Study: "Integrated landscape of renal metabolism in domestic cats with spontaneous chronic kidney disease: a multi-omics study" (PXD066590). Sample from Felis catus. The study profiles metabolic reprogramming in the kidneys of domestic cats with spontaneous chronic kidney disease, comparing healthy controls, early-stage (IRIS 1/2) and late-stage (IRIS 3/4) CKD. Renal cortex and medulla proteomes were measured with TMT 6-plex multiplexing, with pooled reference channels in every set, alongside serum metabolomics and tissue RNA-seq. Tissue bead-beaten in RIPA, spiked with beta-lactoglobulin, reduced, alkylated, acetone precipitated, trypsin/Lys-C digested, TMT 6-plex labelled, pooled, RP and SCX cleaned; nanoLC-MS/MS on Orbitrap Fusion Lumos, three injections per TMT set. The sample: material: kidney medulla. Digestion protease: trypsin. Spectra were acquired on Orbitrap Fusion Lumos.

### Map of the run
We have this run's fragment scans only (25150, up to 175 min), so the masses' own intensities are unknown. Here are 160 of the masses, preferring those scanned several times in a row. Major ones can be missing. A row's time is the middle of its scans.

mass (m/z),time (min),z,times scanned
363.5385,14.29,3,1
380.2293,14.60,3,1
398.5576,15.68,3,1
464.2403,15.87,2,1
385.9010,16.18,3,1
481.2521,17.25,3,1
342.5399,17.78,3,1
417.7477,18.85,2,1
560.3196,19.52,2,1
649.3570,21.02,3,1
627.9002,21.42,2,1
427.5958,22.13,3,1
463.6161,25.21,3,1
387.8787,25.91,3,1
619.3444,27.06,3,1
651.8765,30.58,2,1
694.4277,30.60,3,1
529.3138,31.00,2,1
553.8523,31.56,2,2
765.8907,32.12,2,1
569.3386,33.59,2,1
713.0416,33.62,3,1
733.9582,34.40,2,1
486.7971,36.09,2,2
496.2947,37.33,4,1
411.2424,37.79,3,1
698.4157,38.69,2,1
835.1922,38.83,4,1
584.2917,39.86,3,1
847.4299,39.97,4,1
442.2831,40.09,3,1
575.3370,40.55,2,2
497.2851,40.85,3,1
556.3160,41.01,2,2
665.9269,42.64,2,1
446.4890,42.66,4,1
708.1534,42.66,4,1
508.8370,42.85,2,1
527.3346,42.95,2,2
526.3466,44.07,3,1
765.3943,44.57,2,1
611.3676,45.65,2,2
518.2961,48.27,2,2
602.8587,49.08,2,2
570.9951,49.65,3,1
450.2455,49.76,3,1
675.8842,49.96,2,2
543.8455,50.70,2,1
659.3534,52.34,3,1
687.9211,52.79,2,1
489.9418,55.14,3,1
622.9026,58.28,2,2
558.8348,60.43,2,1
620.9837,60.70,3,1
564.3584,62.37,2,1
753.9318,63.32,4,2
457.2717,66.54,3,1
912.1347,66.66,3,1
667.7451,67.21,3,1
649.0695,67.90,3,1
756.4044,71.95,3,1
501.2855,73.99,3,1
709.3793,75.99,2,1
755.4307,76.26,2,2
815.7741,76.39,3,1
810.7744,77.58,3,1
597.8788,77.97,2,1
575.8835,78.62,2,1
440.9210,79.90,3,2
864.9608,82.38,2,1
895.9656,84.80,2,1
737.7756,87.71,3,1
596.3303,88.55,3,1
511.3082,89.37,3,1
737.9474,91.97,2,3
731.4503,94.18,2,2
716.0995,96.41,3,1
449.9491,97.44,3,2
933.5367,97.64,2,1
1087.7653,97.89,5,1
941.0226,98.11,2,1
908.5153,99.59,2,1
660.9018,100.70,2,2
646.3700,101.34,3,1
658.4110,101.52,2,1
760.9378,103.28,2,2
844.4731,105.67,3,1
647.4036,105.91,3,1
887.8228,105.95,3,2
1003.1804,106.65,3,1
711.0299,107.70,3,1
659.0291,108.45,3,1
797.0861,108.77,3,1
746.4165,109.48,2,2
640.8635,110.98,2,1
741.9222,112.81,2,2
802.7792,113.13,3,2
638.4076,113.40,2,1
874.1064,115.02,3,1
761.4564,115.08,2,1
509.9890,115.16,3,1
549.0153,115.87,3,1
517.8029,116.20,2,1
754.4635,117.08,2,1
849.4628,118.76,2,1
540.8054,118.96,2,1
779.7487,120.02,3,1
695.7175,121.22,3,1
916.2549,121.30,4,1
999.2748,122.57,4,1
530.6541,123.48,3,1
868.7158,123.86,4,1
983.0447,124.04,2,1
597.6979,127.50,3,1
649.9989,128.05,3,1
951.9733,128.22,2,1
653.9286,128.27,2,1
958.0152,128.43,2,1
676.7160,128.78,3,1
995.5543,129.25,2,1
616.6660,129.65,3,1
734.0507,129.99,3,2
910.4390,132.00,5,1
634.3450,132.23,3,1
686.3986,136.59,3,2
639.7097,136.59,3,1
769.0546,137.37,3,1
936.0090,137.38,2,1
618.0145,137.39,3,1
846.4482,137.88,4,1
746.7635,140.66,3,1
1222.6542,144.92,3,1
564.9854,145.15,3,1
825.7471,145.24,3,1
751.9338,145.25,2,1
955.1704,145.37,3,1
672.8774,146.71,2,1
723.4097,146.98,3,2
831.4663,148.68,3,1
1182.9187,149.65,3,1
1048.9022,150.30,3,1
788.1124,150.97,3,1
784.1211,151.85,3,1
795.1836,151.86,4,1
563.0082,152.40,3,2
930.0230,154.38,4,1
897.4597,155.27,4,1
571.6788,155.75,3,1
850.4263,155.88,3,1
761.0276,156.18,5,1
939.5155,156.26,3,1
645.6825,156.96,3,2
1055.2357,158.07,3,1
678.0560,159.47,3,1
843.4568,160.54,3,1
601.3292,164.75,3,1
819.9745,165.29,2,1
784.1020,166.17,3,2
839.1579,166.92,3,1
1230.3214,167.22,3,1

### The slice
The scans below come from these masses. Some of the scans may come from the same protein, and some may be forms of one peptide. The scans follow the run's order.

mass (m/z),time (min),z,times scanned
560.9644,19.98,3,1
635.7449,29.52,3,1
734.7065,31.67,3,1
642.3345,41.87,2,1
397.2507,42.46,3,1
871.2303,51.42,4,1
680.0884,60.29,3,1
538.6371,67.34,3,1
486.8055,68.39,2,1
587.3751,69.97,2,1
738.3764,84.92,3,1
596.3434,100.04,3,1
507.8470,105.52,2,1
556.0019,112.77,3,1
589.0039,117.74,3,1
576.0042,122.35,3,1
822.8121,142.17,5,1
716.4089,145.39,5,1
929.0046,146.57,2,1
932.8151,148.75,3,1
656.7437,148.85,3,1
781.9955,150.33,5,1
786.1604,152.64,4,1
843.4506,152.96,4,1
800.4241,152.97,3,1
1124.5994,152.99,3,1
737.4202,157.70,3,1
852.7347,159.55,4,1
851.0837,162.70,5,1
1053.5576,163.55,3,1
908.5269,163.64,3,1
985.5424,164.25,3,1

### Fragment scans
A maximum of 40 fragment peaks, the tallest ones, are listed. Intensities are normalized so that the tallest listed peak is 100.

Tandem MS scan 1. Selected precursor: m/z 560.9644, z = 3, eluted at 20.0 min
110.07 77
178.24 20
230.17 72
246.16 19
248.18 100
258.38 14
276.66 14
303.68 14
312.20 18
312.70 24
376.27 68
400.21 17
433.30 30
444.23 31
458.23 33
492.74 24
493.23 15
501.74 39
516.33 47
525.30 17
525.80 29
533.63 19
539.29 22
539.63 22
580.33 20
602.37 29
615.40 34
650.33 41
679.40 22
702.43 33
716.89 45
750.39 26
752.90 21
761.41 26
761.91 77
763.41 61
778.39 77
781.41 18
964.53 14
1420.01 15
Top hit: (tmt)-YQEQHSVM(ox)GK(tmt) (confidence 99%)
Fragment ions: 376.27: y(1), 433.30: y(2), 580.33: y(3), 679.40: y(4), 650.33: b(3), 778.39: b(4), 458.23: b(5)(2+), 501.74: b(6)(2+), 516.33: y(3)-64, 615.40: y(4)-64, 702.43: y(5)-64, 492.74: b(6)-18(2+), 493.23: b(6)-17(2+), 750.39: a(4), 539.63: precursor-64(3+), 110.07: imm(H), 230.17: intact tag

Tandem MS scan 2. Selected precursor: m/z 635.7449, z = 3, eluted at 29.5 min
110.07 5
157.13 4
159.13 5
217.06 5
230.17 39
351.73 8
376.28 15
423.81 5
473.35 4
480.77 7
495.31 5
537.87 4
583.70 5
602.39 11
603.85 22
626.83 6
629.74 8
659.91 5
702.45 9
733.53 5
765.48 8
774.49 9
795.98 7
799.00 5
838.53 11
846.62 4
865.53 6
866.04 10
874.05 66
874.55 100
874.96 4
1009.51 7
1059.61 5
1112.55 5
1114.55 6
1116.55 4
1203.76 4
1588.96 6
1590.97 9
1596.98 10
Top hit: (tmt)-K(tmt)DEEVLK(tmt)K(tmt) (confidence 99%)
Fragment ions: 376.28: y(1), 733.53: y(2), 846.62: y(3), 423.81: y(3)(2+), 473.35: y(4)(2+), 537.87: y(5)(2+), 1203.76: y(6), 602.39: y(6)(2+), 659.91: y(7)(2+), 702.45: b(2), 351.73: b(2)(2+), 480.77: b(4)(2+), 1059.61: b(5), 765.48: b(7)(2+), 629.74: precursor-18(3+), 230.17: intact tag

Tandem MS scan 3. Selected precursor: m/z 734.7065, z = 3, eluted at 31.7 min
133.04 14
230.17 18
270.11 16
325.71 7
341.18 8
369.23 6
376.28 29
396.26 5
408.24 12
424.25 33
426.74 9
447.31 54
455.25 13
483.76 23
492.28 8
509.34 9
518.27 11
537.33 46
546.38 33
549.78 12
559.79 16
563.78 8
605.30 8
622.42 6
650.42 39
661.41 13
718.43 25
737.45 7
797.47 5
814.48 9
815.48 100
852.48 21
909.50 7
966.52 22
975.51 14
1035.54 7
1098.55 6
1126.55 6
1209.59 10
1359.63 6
Top hit: (tmt)-GHIISDGGC(cam)TC(cam)PGDVAK(tmt) (confidence 99%)
Fragment ions: 376.28: y(1), 447.31: y(2), 546.38: y(3), 661.41: y(4), 718.43: y(5), 815.48: y(6), 408.24: y(6)(2+), 975.51: y(7), 424.25: b(2), 537.33: b(3), 650.42: b(4), 325.71: b(4)(2+), 737.45: b(5), 369.23: b(5)(2+), 852.48: b(6), 426.74: b(6)(2+), 909.50: b(7), 455.25: b(7)(2+), 966.52: b(8), 483.76: b(8)(2+), 1126.55: b(9), 563.78: b(9)(2+), 797.47: y(6)-18, 1209.59: b(10)-18, 605.30: b(10)-18(2+), 396.26: a(2), 509.34: a(3), 622.42: a(4), 1098.55: a(9), 270.11: PGD internal, 133.04: imm(C(cam)), 230.17: intact tag

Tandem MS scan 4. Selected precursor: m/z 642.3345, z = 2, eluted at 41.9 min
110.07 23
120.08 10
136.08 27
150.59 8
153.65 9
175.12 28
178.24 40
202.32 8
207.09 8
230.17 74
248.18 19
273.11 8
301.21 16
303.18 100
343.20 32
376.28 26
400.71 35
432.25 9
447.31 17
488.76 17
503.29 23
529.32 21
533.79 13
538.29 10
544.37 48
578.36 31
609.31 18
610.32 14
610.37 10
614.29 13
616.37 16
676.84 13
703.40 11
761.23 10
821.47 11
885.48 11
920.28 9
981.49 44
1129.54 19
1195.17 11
Top hit: (tmt)-AMALSYDQR (confidence 99%)
Fragment ions: 175.12: y(1), 303.18: y(2), 301.21: b(1), 432.25: b(2), 503.29: b(3), 616.37: b(4), 703.40: b(5), 981.49: b(7), 136.08: imm(Y), 230.17: intact tag

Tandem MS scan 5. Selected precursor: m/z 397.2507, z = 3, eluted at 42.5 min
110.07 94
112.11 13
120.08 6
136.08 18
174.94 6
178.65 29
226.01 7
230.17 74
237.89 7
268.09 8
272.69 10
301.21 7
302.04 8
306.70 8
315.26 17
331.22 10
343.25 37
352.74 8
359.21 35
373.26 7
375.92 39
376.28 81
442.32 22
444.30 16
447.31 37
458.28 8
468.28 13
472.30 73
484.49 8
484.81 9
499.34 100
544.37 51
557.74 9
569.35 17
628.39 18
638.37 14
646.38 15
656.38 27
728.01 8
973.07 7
Top hit: (tmt)-LVGM(ox)PAK(tmt) (confidence 99%)
Fragment ions: 376.28: y(1), 447.31: y(2), 544.37: y(3), 272.69: y(3)(2+), 343.25: b(1), 442.32: b(2), 499.34: b(3), 646.38: b(4), 315.26: a(1), 375.92: precursor-64(3+), 230.17: intact tag

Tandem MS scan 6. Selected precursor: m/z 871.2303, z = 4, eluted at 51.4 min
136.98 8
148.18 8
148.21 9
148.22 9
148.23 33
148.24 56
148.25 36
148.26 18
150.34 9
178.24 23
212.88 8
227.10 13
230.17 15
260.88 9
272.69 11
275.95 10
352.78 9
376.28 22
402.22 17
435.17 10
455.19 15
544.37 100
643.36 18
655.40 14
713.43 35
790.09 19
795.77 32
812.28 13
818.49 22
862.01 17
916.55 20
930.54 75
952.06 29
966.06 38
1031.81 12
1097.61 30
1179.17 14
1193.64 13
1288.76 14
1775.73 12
Top hit: (tmt)-GDIQPSAAVK(tmt)PLSHAPGNGEPEAQQPAK(tmt) (confidence 90%)
Fragment ions: 376.28: y(1), 544.37: y(3), 272.69: y(3)(2+), 1097.61: y(8), 402.22: b(2), 643.36: b(4), 713.43: b(10)(2+), 818.49: b(12)(2+), 862.01: b(13)(2+), 930.54: b(14)(2+), 966.06: b(15)(2+), 795.77: b(20)(3+), 655.40: y(4)-17, 227.10: EP internal, 455.19: PGNGE internal, 230.17: intact tag

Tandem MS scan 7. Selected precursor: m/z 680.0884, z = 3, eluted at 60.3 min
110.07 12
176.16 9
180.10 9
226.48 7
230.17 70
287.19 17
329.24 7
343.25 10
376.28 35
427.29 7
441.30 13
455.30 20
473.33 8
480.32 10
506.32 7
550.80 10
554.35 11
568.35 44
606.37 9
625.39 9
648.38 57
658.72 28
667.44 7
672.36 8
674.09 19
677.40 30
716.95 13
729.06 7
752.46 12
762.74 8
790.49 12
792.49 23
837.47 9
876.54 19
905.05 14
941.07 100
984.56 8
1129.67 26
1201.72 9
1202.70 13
Top hit: (tmt)-GPAPK(tmt)PELIATEK(tmt) (confidence 99%)
Fragment ions: 376.28: y(1), 606.37: y(3), 677.40: y(4), 790.49: y(5), 1129.67: y(8), 792.49: y(10)(2+), 876.54: y(12)(2+), 287.19: b(1), 455.30: b(5)(2+), 568.35: b(7)(2+), 716.95: b(10)(2+), 427.29: a(3), 674.09: precursor-18(3+), 230.17: intact tag

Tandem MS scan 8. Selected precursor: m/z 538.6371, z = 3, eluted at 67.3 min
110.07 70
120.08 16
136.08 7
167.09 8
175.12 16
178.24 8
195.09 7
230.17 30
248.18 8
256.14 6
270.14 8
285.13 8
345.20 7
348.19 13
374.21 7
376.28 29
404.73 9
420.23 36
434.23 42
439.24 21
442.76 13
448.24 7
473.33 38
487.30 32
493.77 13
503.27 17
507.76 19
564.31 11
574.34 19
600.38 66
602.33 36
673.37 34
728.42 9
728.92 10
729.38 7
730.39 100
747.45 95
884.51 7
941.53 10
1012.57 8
Top hit: (tmt)-DTGVAGHFLLQAR (confidence 99%)
Fragment ions: 175.12: y(1), 374.21: y(3), 487.30: y(4), 600.38: y(5), 747.45: y(6), 884.51: y(7), 442.76: y(7)(2+), 941.53: y(8), 1012.57: y(9), 345.20: b(1), 503.27: b(3), 602.33: b(4), 673.37: b(5), 730.39: b(6), 434.23: b(7)(2+), 507.76: b(8)(2+), 564.31: b(9)(2+), 574.34: a(4), 167.09: GH-28 internal, 195.09: GH internal, 285.13: HF internal, 110.07: imm(H), 120.08: imm(F), 230.17: intact tag

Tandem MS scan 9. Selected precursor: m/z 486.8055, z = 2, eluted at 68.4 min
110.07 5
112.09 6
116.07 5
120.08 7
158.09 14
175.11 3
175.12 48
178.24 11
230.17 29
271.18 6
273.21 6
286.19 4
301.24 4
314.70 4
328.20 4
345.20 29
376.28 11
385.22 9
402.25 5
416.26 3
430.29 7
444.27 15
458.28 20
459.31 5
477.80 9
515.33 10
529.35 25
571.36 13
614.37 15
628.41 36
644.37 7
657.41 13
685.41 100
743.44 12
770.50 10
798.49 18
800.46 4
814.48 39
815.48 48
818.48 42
Top hit: (tmt)-DILGGIR (confidence 40%); alternatively (tmt)-DILGGLR (confidence 40%)
Fragment ions for the first candidate: 175.12: y(1), 402.25: y(4), 515.33: y(5), 628.41: y(6), 345.20: b(1), 458.28: b(2), 571.36: b(3), 685.41: b(5), 798.49: b(6), 158.09: y(1)-17, 271.18: y(2)-17, 328.20: y(3)-17, 385.22: y(4)-17, 430.29: a(2), 657.41: a(5), 770.50: a(6), 477.80: precursor-18(2+), 112.09: imm(R-17), 230.17: intact tag

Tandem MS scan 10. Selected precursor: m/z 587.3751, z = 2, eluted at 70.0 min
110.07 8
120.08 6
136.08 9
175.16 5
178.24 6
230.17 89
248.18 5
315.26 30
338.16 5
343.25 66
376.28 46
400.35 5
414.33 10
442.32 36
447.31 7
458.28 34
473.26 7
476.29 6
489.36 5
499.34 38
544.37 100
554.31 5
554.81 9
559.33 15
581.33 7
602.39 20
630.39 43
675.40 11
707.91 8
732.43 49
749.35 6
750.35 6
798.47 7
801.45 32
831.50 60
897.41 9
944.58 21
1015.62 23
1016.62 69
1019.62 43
Relative to scan 5, this peptide measures about 15.99 Da lighter. Shared peaks include that scan's b(1), b(2), b(3), y(1), y(2) and y(3). Shifted by that mass: that scan's b(4) to 630.39.
Top hit: (tmt)-LVGMPAK(tmt) (confidence 99%)
Fragment ions: 376.28: y(1), 447.31: y(2), 544.37: y(3), 675.40: y(4), 732.43: y(5), 831.50: y(6), 343.25: b(1), 442.32: b(2), 499.34: b(3), 630.39: b(4), 798.47: b(6), 315.26: a(1), 414.33: a(2), 602.39: a(4), 230.17: intact tag

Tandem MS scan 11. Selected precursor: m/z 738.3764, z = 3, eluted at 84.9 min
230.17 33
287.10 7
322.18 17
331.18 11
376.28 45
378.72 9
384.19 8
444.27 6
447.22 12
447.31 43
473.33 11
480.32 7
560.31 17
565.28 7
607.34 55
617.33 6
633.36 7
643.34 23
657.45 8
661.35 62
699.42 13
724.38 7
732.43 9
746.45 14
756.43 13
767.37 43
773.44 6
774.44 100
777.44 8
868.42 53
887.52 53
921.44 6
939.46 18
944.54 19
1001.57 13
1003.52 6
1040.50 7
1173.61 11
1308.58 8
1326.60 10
Top hit: (tmt)-GC(cam)ITIIGGGDTATC(cam)C(cam)AK(tmt) (confidence 99%)
Fragment ions: 376.28: y(1), 447.31: y(2), 607.34: y(3), 767.37: y(4), 384.19: y(4)(2+), 868.42: y(5), 939.46: y(6), 1040.50: y(7), 1326.60: y(11), 447.22: b(2), 560.31: b(3), 661.35: b(4), 774.44: b(5), 887.52: b(6), 944.54: b(7), 1001.57: b(8), 1173.61: b(10), 1308.58: y(11)-18, 643.34: b(4)-18, 756.43: b(5)-18, 633.36: a(4), 746.45: a(5), 287.10: GGGD internal, 230.17: intact tag

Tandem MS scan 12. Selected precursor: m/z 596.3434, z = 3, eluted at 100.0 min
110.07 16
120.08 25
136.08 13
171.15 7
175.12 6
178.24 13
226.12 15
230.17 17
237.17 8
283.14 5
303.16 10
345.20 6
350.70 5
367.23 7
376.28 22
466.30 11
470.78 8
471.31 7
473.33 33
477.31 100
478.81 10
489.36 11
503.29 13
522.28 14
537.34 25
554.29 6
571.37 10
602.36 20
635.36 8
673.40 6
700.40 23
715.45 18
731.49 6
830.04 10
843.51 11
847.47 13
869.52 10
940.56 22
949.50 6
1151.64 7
Top hit: (tmt)-HVAYFPQIVSVAAR (confidence 99%)
Fragment ions: 175.12: y(1), 503.29: y(5), 602.36: y(6), 715.45: y(7), 843.51: y(8), 940.56: y(9), 470.78: y(9)(2+), 367.23: b(1), 466.30: b(2), 537.34: b(3), 700.40: b(4), 350.70: b(4)(2+), 847.47: b(5), 226.12: PQ internal, 110.07: imm(H), 120.08: imm(F), 136.08: imm(Y), 230.17: intact tag

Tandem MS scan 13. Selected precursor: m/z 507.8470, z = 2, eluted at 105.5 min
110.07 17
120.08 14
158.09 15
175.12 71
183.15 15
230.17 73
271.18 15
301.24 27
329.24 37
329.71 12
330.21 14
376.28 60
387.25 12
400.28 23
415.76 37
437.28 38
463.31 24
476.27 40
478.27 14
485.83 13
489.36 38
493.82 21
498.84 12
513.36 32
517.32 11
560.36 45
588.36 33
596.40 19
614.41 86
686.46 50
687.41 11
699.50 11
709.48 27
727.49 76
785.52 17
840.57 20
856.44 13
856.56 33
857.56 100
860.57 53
Top hit: (tmt)-VIATLLR (confidence 70%)
Fragment ions: 175.12: y(1), 686.46: y(6), 329.24: b(1), 513.36: b(3), 614.41: b(4), 727.49: b(5), 840.57: b(6), 158.09: y(1)-17, 271.18: y(2)-17, 596.40: b(4)-18, 709.48: b(5)-18, 301.24: a(1), 699.50: a(5), 498.84: precursor-18(2+), 230.17: intact tag

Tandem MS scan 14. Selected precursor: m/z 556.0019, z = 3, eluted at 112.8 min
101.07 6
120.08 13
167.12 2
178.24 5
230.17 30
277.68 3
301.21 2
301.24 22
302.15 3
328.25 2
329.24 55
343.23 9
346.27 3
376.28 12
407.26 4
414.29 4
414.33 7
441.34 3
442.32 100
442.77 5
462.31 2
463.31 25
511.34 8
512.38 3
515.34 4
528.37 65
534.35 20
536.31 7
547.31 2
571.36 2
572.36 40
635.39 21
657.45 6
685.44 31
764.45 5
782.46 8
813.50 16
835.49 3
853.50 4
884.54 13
Top hit: (tmt)-AITGIQAFTASK(tmt) (confidence 99%)
Fragment ions: 376.28: y(1), 463.31: y(2), 534.35: y(3), 635.39: y(4), 782.46: y(5), 853.50: y(6), 301.21: b(1), 414.29: b(2), 515.34: b(3), 572.36: b(4), 685.44: b(5), 813.50: b(6), 884.54: b(7), 764.45: y(5)-18, 835.49: y(6)-18, 657.45: a(5), 101.07: imm(Q), 120.08: imm(F), 230.17: intact tag

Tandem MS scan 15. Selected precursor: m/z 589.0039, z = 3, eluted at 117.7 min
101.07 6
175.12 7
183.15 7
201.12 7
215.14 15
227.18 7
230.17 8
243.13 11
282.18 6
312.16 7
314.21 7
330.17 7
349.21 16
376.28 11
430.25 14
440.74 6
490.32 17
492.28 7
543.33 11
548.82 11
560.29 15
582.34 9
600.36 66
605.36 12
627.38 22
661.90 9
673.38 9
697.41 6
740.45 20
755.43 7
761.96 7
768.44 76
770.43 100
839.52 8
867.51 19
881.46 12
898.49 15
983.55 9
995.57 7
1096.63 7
Top hit: (tmt)-AELGPAVQPLAWQR (confidence 99%)
Fragment ions: 175.12: y(1), 560.29: y(4), 673.38: y(5), 770.43: y(6), 898.49: y(7), 430.25: b(2), 543.33: b(3), 600.36: b(4), 697.41: b(5), 768.44: b(6), 867.51: b(7), 995.57: b(8), 881.46: y(7)-17, 582.34: b(4)-18, 740.45: a(6), 839.52: a(7), 215.14: EL-28 internal, 243.13: EL internal, 282.18: PLA internal, 101.07: imm(Q), 230.17: intact tag

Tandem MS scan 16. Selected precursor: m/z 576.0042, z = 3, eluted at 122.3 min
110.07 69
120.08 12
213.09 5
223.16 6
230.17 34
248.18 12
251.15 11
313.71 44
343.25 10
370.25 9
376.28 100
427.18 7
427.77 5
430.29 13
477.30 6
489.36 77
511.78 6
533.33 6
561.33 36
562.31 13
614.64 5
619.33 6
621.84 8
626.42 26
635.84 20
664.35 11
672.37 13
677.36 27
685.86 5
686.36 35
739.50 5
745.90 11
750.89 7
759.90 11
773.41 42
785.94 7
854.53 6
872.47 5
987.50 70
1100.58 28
Top hit: (tmt)-ISMPDVDLHLK(tmt) (confidence 50%); alternatively (tmt)-LSMPDVDLHLK(tmt) (confidence 50%)
Fragment ions for the first candidate: 376.28: y(1), 489.36: y(2), 626.42: y(3), 313.71: y(3)(2+), 739.50: y(4), 370.25: y(4)(2+), 854.53: y(5), 427.77: y(5)(2+), 477.30: y(6)(2+), 343.25: b(1), 430.29: b(2), 561.33: b(3), 773.41: b(5), 872.47: b(6), 987.50: b(7), 1100.58: b(8), 619.33: b(9)(2+), 533.33: a(3), 213.09: PD internal, 223.16: LH-28 internal, 251.15: LH internal, 427.18: PDVD internal, 110.07: imm(H), 230.17: intact tag

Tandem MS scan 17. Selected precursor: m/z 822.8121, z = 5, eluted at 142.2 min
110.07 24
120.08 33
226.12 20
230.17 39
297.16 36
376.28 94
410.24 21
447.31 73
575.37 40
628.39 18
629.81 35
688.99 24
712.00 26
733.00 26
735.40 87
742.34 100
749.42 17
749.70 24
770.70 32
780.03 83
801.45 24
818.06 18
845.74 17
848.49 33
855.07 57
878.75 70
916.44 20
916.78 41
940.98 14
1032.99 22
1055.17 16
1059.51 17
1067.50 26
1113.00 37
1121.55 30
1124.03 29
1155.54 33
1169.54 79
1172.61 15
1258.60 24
Top hit: (tmt)-AIVDC(cam)GFEHPSEVQHEC(cam)IPQAILGMDVLC(cam)QAK(tmt) (confidence 90%)
Fragment ions: 376.28: y(1), 447.31: y(2), 575.37: y(3), 735.40: y(4), 848.49: y(5), 628.39: b(4), 1121.55: b(8), 1258.60: b(9), 629.81: b(9)(2+), 1032.99: b(16)(2+), 688.99: b(16)(3+), 1113.00: b(17)(2+), 742.34: b(17)(3+), 1169.54: b(18)(2+), 780.03: b(18)(3+), 855.07: b(20)(3+), 878.75: b(21)(3+), 916.44: b(22)(3+), 1055.17: b(26)(3+), 226.12: PQ internal, 297.16: PQA internal, 410.24: IPQA internal, 110.07: imm(H), 120.08: imm(F), 230.17: intact tag, 916.78: b(22)(3+)+i

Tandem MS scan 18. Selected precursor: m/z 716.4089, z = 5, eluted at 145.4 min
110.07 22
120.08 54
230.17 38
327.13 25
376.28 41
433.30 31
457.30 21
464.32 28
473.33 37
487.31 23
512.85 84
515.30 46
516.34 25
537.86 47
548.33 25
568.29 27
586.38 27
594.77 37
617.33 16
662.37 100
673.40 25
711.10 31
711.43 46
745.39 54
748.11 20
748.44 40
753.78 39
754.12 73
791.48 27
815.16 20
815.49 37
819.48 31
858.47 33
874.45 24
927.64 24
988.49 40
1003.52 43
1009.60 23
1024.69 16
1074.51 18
Top hit: (tmt)-EGVFPDNFAIQINELDK(tmt)DFPK(tmt)PK(tmt) (confidence 99%)
Fragment ions: 376.28: y(1), 473.33: y(2), 927.64: y(4), 464.32: y(4)(2+), 537.86: y(5)(2+), 516.34: y(7)(3+), 1009.60: y(11)(2+), 673.40: y(11)(3+), 711.10: y(12)(3+), 753.78: y(13)(3+), 791.48: y(14)(3+), 815.16: y(15)(3+), 515.30: b(3), 662.37: b(4), 874.45: b(6), 988.49: b(7), 487.31: a(3), 327.13: PDN internal, 120.08: imm(F), 230.17: intact tag, 711.43: y(12)(3+)+i, 754.12: y(13)(3+)+i, 815.49: y(15)(3+)+i

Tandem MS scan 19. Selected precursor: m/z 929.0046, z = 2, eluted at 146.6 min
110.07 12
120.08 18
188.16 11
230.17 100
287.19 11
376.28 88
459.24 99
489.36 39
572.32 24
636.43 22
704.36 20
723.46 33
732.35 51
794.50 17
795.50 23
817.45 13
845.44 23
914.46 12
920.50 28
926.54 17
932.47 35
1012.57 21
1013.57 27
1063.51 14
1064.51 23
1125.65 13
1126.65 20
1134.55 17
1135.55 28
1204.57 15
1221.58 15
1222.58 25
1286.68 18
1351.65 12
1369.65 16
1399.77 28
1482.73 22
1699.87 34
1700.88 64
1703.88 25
Top hit: (tmt)-GGDLC(cam)LSMASFLK(tmt) (confidence 99%)
Fragment ions: 376.28: y(1), 489.36: y(2), 636.43: y(3), 723.46: y(4), 794.50: y(5), 1012.57: y(7), 1125.65: y(8), 287.19: b(1), 459.24: b(3), 572.32: b(4), 732.35: b(5), 845.44: b(6), 932.47: b(7), 1063.51: b(8), 1134.55: b(9), 1221.58: b(10), 914.46: b(7)-18, 704.36: a(5), 817.45: a(6), 120.08: imm(F), 230.17: intact tag

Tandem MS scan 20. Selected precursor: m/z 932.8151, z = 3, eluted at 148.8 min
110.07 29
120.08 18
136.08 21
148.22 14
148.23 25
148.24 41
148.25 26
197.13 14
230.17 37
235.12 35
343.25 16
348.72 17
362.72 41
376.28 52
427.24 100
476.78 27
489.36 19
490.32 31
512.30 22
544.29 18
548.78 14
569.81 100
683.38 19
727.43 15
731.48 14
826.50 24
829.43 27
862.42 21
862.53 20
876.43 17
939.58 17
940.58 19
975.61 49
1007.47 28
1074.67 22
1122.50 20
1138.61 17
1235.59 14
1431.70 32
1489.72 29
Top hit: (tmt)-LFPHEVADVQPVLDMFTNQNPR (confidence 99%)
Fragment ions: 876.43: y(7), 1007.47: y(8), 1122.50: y(9), 1235.59: y(10), 1431.70: y(12), 343.25: b(1), 490.32: b(2), 362.72: b(4)(2+), 427.24: b(5)(2+), 476.78: b(6)(2+), 512.30: b(7)(2+), 1138.61: b(8), 569.81: b(8)(2+), 197.13: PV internal, 235.12: PH internal, 110.07: imm(H), 120.08: imm(F), 230.17: intact tag

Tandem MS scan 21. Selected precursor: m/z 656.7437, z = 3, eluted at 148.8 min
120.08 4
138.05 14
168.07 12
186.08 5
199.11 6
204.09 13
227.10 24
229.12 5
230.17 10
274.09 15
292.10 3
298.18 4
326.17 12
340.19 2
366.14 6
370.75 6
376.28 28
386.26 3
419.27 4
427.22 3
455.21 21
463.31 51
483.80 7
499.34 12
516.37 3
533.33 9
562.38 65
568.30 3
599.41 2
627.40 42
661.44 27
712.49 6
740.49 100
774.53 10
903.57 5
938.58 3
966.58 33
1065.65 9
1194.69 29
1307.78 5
Top hit: (tmt)-VGIQLPEVELVVSK(tmt) (confidence 99%)
Fragment ions: 376.28: y(1), 463.31: y(2), 562.38: y(3), 661.44: y(4), 774.53: y(5), 903.57: y(6), 386.26: b(2), 499.34: b(3), 627.40: b(4), 740.49: b(5), 966.58: b(7), 1065.65: b(8), 1194.69: b(9), 1307.78: b(10), 599.41: a(4), 712.49: a(5), 938.58: a(7), 199.11: PE-28 internal, 227.10: PE internal, 229.12: EV internal, 326.17: PEV internal, 340.19: LPE internal, 455.21: PEVE internal, 568.30: PEVEL internal, 230.17: intact tag

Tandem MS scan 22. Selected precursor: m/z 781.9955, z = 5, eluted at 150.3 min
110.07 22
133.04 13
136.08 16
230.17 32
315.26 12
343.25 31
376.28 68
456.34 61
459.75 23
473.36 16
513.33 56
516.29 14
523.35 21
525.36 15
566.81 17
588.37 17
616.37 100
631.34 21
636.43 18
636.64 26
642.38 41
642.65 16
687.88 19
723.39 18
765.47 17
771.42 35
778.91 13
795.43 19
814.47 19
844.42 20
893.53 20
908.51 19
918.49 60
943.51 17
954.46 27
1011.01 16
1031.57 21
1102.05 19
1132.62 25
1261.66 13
Top hit: (tmt)-ILC(cam)PTEEEVSHYHTLYMQALETLFEEHK(tmt) (confidence 99%)
Fragment ions: 376.28: y(1), 513.33: y(2), 642.38: y(3), 771.42: y(4), 918.49: y(5), 459.75: y(5)(2+), 1031.57: y(6), 516.29: y(6)(2+), 1132.62: y(7), 566.81: y(7)(2+), 1261.66: y(8), 631.34: y(8)(2+), 687.88: y(9)(2+), 723.39: y(10)(2+), 343.25: b(1), 456.34: b(2), 616.37: b(3), 814.47: b(5), 943.51: b(6), 844.42: b(12)(2+), 642.65: b(14)(3+), 778.91: y(11)-17(2+), 954.46: b(14)-18(2+), 1011.01: b(15)-18(2+), 315.26: a(1), 588.37: a(3), 110.07: imm(H), 133.04: imm(C(cam)), 136.08: imm(Y), 230.17: intact tag

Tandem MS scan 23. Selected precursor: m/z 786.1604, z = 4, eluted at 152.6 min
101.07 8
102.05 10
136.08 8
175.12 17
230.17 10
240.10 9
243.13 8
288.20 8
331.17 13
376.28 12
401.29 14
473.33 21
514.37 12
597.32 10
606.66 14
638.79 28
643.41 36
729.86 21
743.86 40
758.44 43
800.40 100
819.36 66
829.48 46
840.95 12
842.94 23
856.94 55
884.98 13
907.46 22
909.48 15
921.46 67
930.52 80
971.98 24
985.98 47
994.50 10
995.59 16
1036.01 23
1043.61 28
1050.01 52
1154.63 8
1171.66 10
Top hit: SSRPEFDWRDPLLLEEQLTADEILIR (confidence 99%)
Fragment ions: 175.12: y(1), 288.20: y(2), 401.29: y(3), 514.37: y(4), 643.41: y(5), 758.44: y(6), 829.48: y(7), 930.52: y(8), 1043.61: y(9), 1171.66: y(10), 331.17: b(3), 819.36: b(7), 638.79: b(10)(2+), 743.86: b(12)(2+), 800.40: b(13)(2+), 856.94: b(14)(2+), 921.46: b(15)(2+), 985.98: b(16)(2+), 1050.01: b(17)(2+), 1154.63: y(10)-17, 243.13: LE internal, 101.07: imm(Q), 102.05: imm(E)

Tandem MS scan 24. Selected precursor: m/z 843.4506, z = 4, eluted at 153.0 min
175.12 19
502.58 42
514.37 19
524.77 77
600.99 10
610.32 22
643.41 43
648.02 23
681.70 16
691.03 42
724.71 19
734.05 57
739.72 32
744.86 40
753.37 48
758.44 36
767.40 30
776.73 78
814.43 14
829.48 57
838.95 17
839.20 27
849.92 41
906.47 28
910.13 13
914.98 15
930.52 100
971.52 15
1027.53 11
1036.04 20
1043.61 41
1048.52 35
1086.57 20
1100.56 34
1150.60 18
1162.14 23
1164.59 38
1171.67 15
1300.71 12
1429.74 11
Compared with scan 23, the neutral mass is about 229.16 Da heavier. Shared peaks include scan 23's y(1), y(4), y(5), y(6), y(7), y(8), y(9) and y(10). Shifted by that mass, divided by the ion's charge: scan 23's b(7) to 1048.52, b(10)(2+) to 753.37, b(13)(2+) to 914.98, b(14)(2+) to 971.52, b(15)(2+) to 1036.04.
Top hit: (tmt)-SSRPEFDWRDPLLLEEQLTADEILIR (confidence 99%)
Fragment ions: 175.12: y(1), 514.37: y(4), 643.41: y(5), 758.44: y(6), 829.48: y(7), 930.52: y(8), 1043.61: y(9), 1171.67: y(10), 1300.71: y(11), 1429.74: y(12), 1162.14: y(19)(2+), 1048.52: b(7), 524.77: b(7)(2+), 753.37: b(10)(2+), 502.58: b(10)(3+), 914.98: b(13)(2+), 610.32: b(13)(3+), 971.52: b(14)(2+), 648.02: b(14)(3+), 1036.04: b(15)(2+), 691.03: b(15)(3+), 1100.56: b(16)(2+), 734.05: b(16)(3+), 1164.59: b(17)(2+), 776.73: b(17)(3+), 814.43: b(18)(3+), 910.13: b(21)(3+), 744.86: b(10)-17(2+), 849.92: b(12)-17(2+), 906.47: b(13)-17(2+), 1027.53: b(15)-17(2+), 838.95: precursor-18(4+), 839.20: precursor-17(4+)

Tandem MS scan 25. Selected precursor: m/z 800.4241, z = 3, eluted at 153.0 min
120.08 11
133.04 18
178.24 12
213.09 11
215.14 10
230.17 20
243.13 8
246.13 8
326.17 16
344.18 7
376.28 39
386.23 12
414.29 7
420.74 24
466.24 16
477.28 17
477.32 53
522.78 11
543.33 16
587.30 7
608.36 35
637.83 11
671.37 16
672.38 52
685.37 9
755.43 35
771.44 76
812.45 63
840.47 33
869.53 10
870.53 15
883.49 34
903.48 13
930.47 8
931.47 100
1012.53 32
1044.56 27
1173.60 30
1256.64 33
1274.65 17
Top hit: (tmt)-ALEEVC(cam)IETIEAGFMTK(tmt) (confidence 99%)
Fragment ions: 376.28: y(1), 477.32: y(2), 608.36: y(3), 755.43: y(4), 812.45: y(5), 883.49: y(6), 1012.53: y(7), 414.29: b(2), 543.33: b(3), 672.38: b(4), 771.44: b(5), 931.47: b(6), 1044.56: b(7), 1173.60: b(8), 1274.65: b(9), 1256.64: b(9)-18, 903.48: a(6), 215.14: TI internal, 243.13: LE internal, 326.17: IET-18 internal, 344.18: IET internal, 120.08: imm(F), 133.04: imm(C(cam)), 230.17: intact tag

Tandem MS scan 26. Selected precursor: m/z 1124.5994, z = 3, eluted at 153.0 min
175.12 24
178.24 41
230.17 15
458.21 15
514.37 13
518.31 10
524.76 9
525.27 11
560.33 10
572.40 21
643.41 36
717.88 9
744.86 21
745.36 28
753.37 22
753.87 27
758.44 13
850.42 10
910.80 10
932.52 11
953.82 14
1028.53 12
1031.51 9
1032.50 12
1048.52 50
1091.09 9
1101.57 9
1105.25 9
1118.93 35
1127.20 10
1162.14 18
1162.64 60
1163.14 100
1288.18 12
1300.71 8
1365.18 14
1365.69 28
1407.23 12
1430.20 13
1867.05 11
Top hit: (tmt)-SSRPEFDWRDPLLLEEQLTADEILIR at M+1 (confidence 90%)
Fragment ions: 175.12: y(1), 514.37: y(4), 643.41: y(5), 758.44: y(6), 1300.71: y(11), 1162.14: y(19)(2+), 560.33: b(3), 1048.52: b(7), 524.76: b(7)(2+), 753.37: b(10)(2+), 1031.51: b(7)-17, 744.86: b(10)-17(2+), 458.21: DWR internal, 230.17: intact tag, 525.27: b(7)(2+)+i, 745.36: b(10)-17(2+)+i, 753.87: b(10)(2+)+i, 1032.50: b(7)-17+i, 1162.64: y(19)(2+)+i, 1163.14: y(19)(2+)+2i

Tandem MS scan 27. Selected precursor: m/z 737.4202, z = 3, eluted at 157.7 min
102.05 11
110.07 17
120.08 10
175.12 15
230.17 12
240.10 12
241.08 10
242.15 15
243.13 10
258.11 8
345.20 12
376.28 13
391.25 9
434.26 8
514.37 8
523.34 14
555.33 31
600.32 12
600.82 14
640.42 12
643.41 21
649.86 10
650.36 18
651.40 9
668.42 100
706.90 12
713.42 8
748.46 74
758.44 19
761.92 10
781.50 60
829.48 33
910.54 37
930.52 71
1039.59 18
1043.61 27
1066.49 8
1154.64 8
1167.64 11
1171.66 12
Relative to scan 23, the neutral mass is about 931.37 Da lighter. The peaks in common include that scan's y(1), y(4), y(5), y(6), y(7), y(8), y(9) and y(10).
Top hit: (tmt)-DPLLLEEQLTADEILIR (confidence 99%)
Fragment ions: 175.12: y(1), 514.37: y(4), 643.41: y(5), 758.44: y(6), 829.48: y(7), 930.52: y(8), 1043.61: y(9), 1171.66: y(10), 345.20: b(1), 555.33: b(3), 668.42: b(4), 781.50: b(5), 910.54: b(6), 1039.59: b(7), 1167.64: b(8), 1154.64: y(10)-17, 640.42: a(4), 240.10: EQ-18 internal, 242.15: QL internal, 243.13: LE internal, 258.11: EQ internal, 102.05: imm(E), 230.17: intact tag

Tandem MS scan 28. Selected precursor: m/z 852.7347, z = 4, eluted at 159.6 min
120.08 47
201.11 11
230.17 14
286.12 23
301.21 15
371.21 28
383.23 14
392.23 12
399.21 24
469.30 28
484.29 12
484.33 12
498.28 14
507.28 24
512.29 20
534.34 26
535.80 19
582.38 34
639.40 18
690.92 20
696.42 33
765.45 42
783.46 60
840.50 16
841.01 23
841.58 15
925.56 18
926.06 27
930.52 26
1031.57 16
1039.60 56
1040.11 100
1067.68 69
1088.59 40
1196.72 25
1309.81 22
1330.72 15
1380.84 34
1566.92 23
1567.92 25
Top hit: (tmt)-APALGGSFTGLEPMGLLWALEPEK(tmt)PLVR (confidence 99%)
Fragment ions: 484.33: y(4), 841.58: y(5), 1067.68: y(7), 534.34: y(7)(2+), 1196.72: y(8), 1309.81: y(9), 1380.84: y(10), 690.92: y(10)(2+), 1566.92: y(11), 840.50: y(12)(2+), 925.56: y(14)(2+), 1039.60: y(16)(2+), 301.21: b(1), 469.30: b(3), 582.38: b(4), 639.40: b(5), 696.42: b(6), 783.46: b(7), 930.52: b(8), 1031.57: b(9), 1088.59: b(10), 1330.72: b(12), 765.45: b(7)-18, 286.12: PMG internal, 371.21: LWA internal, 399.21: PMGL internal, 484.29: LLWA internal, 512.29: PMGLL internal, 120.08: imm(F), 230.17: intact tag, 841.01: y(12)(2+)+i, 926.06: y(14)(2+)+i, 1040.11: y(16)(2+)+i, 1567.92: y(11)+i

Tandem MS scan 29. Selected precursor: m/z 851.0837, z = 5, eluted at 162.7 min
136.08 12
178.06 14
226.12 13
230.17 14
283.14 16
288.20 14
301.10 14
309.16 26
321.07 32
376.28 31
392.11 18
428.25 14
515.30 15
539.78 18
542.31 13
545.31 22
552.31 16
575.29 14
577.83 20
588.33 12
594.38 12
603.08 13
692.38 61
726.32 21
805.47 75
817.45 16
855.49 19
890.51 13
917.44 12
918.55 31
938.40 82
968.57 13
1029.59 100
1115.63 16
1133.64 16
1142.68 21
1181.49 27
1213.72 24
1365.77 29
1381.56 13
Top hit: (tmt)-SLDFILSQPQPGQAVVIIIGGAQEALYAIPGTHHLVLR (confidence 60%)
Fragment ions: 288.20: y(2), 1029.59: y(9), 515.30: y(9)(2+), 1142.68: y(10), 1213.72: y(11), 545.31: b(3), 692.38: b(4), 805.47: b(5), 918.55: b(6), 1133.64: b(8), 1115.63: b(8)-18, 226.12: QP internal, 283.14: QPG internal, 552.31: PGQAVV internal, 136.08: imm(Y), 230.17: intact tag

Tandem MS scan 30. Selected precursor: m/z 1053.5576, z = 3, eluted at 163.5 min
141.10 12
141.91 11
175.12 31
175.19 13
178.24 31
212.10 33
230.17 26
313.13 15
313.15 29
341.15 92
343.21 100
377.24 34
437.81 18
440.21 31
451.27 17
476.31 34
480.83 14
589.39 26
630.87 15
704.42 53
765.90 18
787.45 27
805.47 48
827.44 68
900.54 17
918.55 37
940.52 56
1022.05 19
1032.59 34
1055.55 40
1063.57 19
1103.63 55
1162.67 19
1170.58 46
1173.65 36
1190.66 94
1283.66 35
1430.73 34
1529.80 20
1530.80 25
Top hit: (tmt)-FVLDTLNASPNEVVFLDDIGANLEPAR (confidence 99%)
Fragment ions: 175.12: y(1), 343.21: y(3), 827.44: y(8), 940.52: y(9), 1055.55: y(10), 1170.58: y(11), 1283.66: y(12), 1430.73: y(13), 1529.80: y(14), 377.24: b(1), 476.31: b(2), 589.39: b(3), 704.42: b(4), 805.47: b(5), 918.55: b(6), 1032.59: b(7), 1103.63: b(8), 1190.66: b(9), 1530.80: b(12), 787.45: b(5)-18, 900.54: b(6)-18, 1162.67: a(9), 212.10: PN internal, 341.15: PNE internal, 440.21: PNEV internal, 230.17: intact tag

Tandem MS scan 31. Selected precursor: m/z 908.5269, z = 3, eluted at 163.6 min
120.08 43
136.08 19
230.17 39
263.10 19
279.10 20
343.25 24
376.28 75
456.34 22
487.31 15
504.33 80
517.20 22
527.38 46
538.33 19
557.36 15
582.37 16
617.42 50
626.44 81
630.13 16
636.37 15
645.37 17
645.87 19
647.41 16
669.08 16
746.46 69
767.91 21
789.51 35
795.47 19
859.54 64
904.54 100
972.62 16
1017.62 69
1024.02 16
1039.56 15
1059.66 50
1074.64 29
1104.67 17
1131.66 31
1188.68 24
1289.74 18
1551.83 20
Top hit: (tmt)-IIAVYDLGGGTFDISILEIQK(tmt) (confidence 99%)
Fragment ions: 376.28: y(1), 504.33: y(2), 617.42: y(3), 746.46: y(4), 859.54: y(5), 972.62: y(6), 1059.66: y(7), 343.25: b(1), 456.34: b(2), 527.38: b(3), 626.44: b(4), 789.51: b(5), 904.54: b(6), 1017.62: b(7), 1074.64: b(8), 1131.66: b(9), 1188.68: b(10), 1289.74: b(11), 1551.83: b(13), 487.31: y(2)-17, 263.10: FD internal, 279.10: YD internal, 120.08: imm(F), 136.08: imm(Y), 230.17: intact tag

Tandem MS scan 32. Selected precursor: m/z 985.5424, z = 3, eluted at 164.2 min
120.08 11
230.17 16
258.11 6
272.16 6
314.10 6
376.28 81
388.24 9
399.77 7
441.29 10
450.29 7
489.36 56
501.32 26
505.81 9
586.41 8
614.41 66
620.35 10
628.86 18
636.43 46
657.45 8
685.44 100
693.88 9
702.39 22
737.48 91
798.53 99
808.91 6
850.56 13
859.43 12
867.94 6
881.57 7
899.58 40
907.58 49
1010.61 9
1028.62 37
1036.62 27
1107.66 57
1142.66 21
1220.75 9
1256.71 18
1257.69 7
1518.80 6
Top hit: (tmt)-GTLLALTENNFDDTIAEGITFIK(tmt) (confidence 99%)
Fragment ions: 376.28: y(1), 489.36: y(2), 636.43: y(3), 737.48: y(4), 850.56: y(5), 907.58: y(6), 1036.62: y(7), 1107.66: y(8), 1220.75: y(9), 388.24: b(2), 501.32: b(3), 614.41: b(4), 685.44: b(5), 798.53: b(6), 899.58: b(7), 1028.62: b(8), 1142.66: b(9), 1256.71: b(10), 1518.80: b(12), 881.57: b(7)-18, 1010.61: b(8)-18, 586.41: a(4), 657.45: a(5), 258.11: AEG internal, 272.16: GIT internal, 120.08: imm(F), 230.17: intact tag

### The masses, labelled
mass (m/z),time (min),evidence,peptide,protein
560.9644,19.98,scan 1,(tmt)-YQEQHSVM(ox)GK(tmt),PEX19
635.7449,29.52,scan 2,(tmt)-K(tmt)DEEVLK(tmt)K(tmt),DDX39B
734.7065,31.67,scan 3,(tmt)-GHIISDGGC(cam)TC(cam)PGDVAK(tmt),GMPR
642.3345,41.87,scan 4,(tmt)-AMALSYDQR,LRBA
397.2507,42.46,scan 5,(tmt)-LVGM(ox)PAK(tmt),HSPA9
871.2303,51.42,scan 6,(tmt)-GDIQPSAAVK(tmt)PLSHAPGNGEPEAQQPAK(tmt),ANXA13
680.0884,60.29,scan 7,(tmt)-GPAPK(tmt)PELIATEK(tmt),CD2AP
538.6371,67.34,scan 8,(tmt)-DTGVAGHFLLQAR,C8G
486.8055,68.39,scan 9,(tmt)-DILGGIR (only a guess),"GMPR, if the peptide is right"
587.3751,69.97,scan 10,(tmt)-LVGMPAK(tmt),HSPA9
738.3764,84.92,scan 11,(tmt)-GC(cam)ITIIGGGDTATC(cam)C(cam)AK(tmt),PGK1
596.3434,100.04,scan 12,(tmt)-HVAYFPQIVSVAAR,Isochorismatase domain containing 2 (A0ABI7ZZQ1)
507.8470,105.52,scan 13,(tmt)-VIATLLR (uncertain),"LRBA, if the peptide is right"
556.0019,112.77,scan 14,(tmt)-AITGIQAFTASK(tmt),GCDH
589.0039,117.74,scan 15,(tmt)-AELGPAVQPLAWQR,MPP2
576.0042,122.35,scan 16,(tmt)-ISMPDVDLHLK(tmt) (I or L uncertain),AHNAK
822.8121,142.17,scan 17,(tmt)-AIVDC(cam)GFEHPSEVQHEC(cam)IPQAILGMDVLC(cam)QAK(tmt),DDX39B
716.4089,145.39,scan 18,(tmt)-EGVFPDNFAIQINELDK(tmt)DFPK(tmt)PK(tmt),CD2AP
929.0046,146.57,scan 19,(tmt)-GGDLC(cam)LSMASFLK(tmt),Acyl-CoA thioesterase 2 (A0ABI8A1C5)
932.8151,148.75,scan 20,(tmt)-LFPHEVADVQPVLDMFTNQNPR,TBCD
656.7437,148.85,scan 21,(tmt)-VGIQLPEVELVVSK(tmt),AHNAK
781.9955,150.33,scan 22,(tmt)-ILC(cam)PTEEEVSHYHTLYMQALETLFEEHK(tmt),MOGAT3
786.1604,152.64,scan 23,SSRPEFDWRDPLLLEEQLTADEILIR,GCDH
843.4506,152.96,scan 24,(tmt)-SSRPEFDWRDPLLLEEQLTADEILIR,GCDH
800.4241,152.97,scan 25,(tmt)-ALEEVC(cam)IETIEAGFMTK(tmt),IDH1
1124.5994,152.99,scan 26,(tmt)-SSRPEFDWRDPLLLEEQLTADEILIR at M+1,GCDH
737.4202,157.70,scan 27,(tmt)-DPLLLEEQLTADEILIR,GCDH
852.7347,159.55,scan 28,(tmt)-APALGGSFTGLEPMGLLWALEPEK(tmt)PLVR,Acyl-CoA thioesterase 2 (A0ABI8A1C5)
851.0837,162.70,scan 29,(tmt)-SLDFILSQPQPGQAVVIIIGGAQEALYAIPGTHHLVLR (uncertain),"MOGAT3, if the peptide is right"
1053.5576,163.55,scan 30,(tmt)-FVLDTLNASPNEVVFLDDIGANLEPAR,EPHX2
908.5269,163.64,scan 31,(tmt)-IIAVYDLGGGTFDISILEIQK(tmt),HSPA9
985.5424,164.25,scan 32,(tmt)-GTLLALTENNFDDTIAEGITFIK(tmt),TXNDC5

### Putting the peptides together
- Scans 2 and 17: 2 peptides of RNA helicase (DDX39B, A0ABI7Z9L1). These scans cover residues 66-97 and 163-170 of its 435 residues.
- Scans 5, 10 and 31: 2 peptides of Stress-70 protein, mitochondrial (HSPA9, A0ABI7Z9Y6). These scans cover residues 100-106 and 239-259 of its 679 residues.
- Scans 7 and 18: 2 peptides of CD2 associated protein (CD2AP, A0ABI7XTI8). These scans cover residues 388-410 and 418-430 of its 710 residues.
- Scans 14, 23, 24, 26 and 27: 3 peptides of Glutaryl-CoA dehydrogenase, mitochondrial (GCDH, A0ABI8ART4). These scans cover residues 43-68 and 427-438 of its 438 residues.
- Scans 16 and 21: 2 peptides of PDZ domain-containing protein (AHNAK, A0ABI8ARC1). These scans cover residues 816-826 and 5736-5749 of its 5751 residues.
- Scans 19 and 28: 2 peptides of Acyl-CoA thioesterase 2 (LOC101092274, A0ABI8A1C5). These scans cover residues 103-130 and 272-284 of its 457 residues.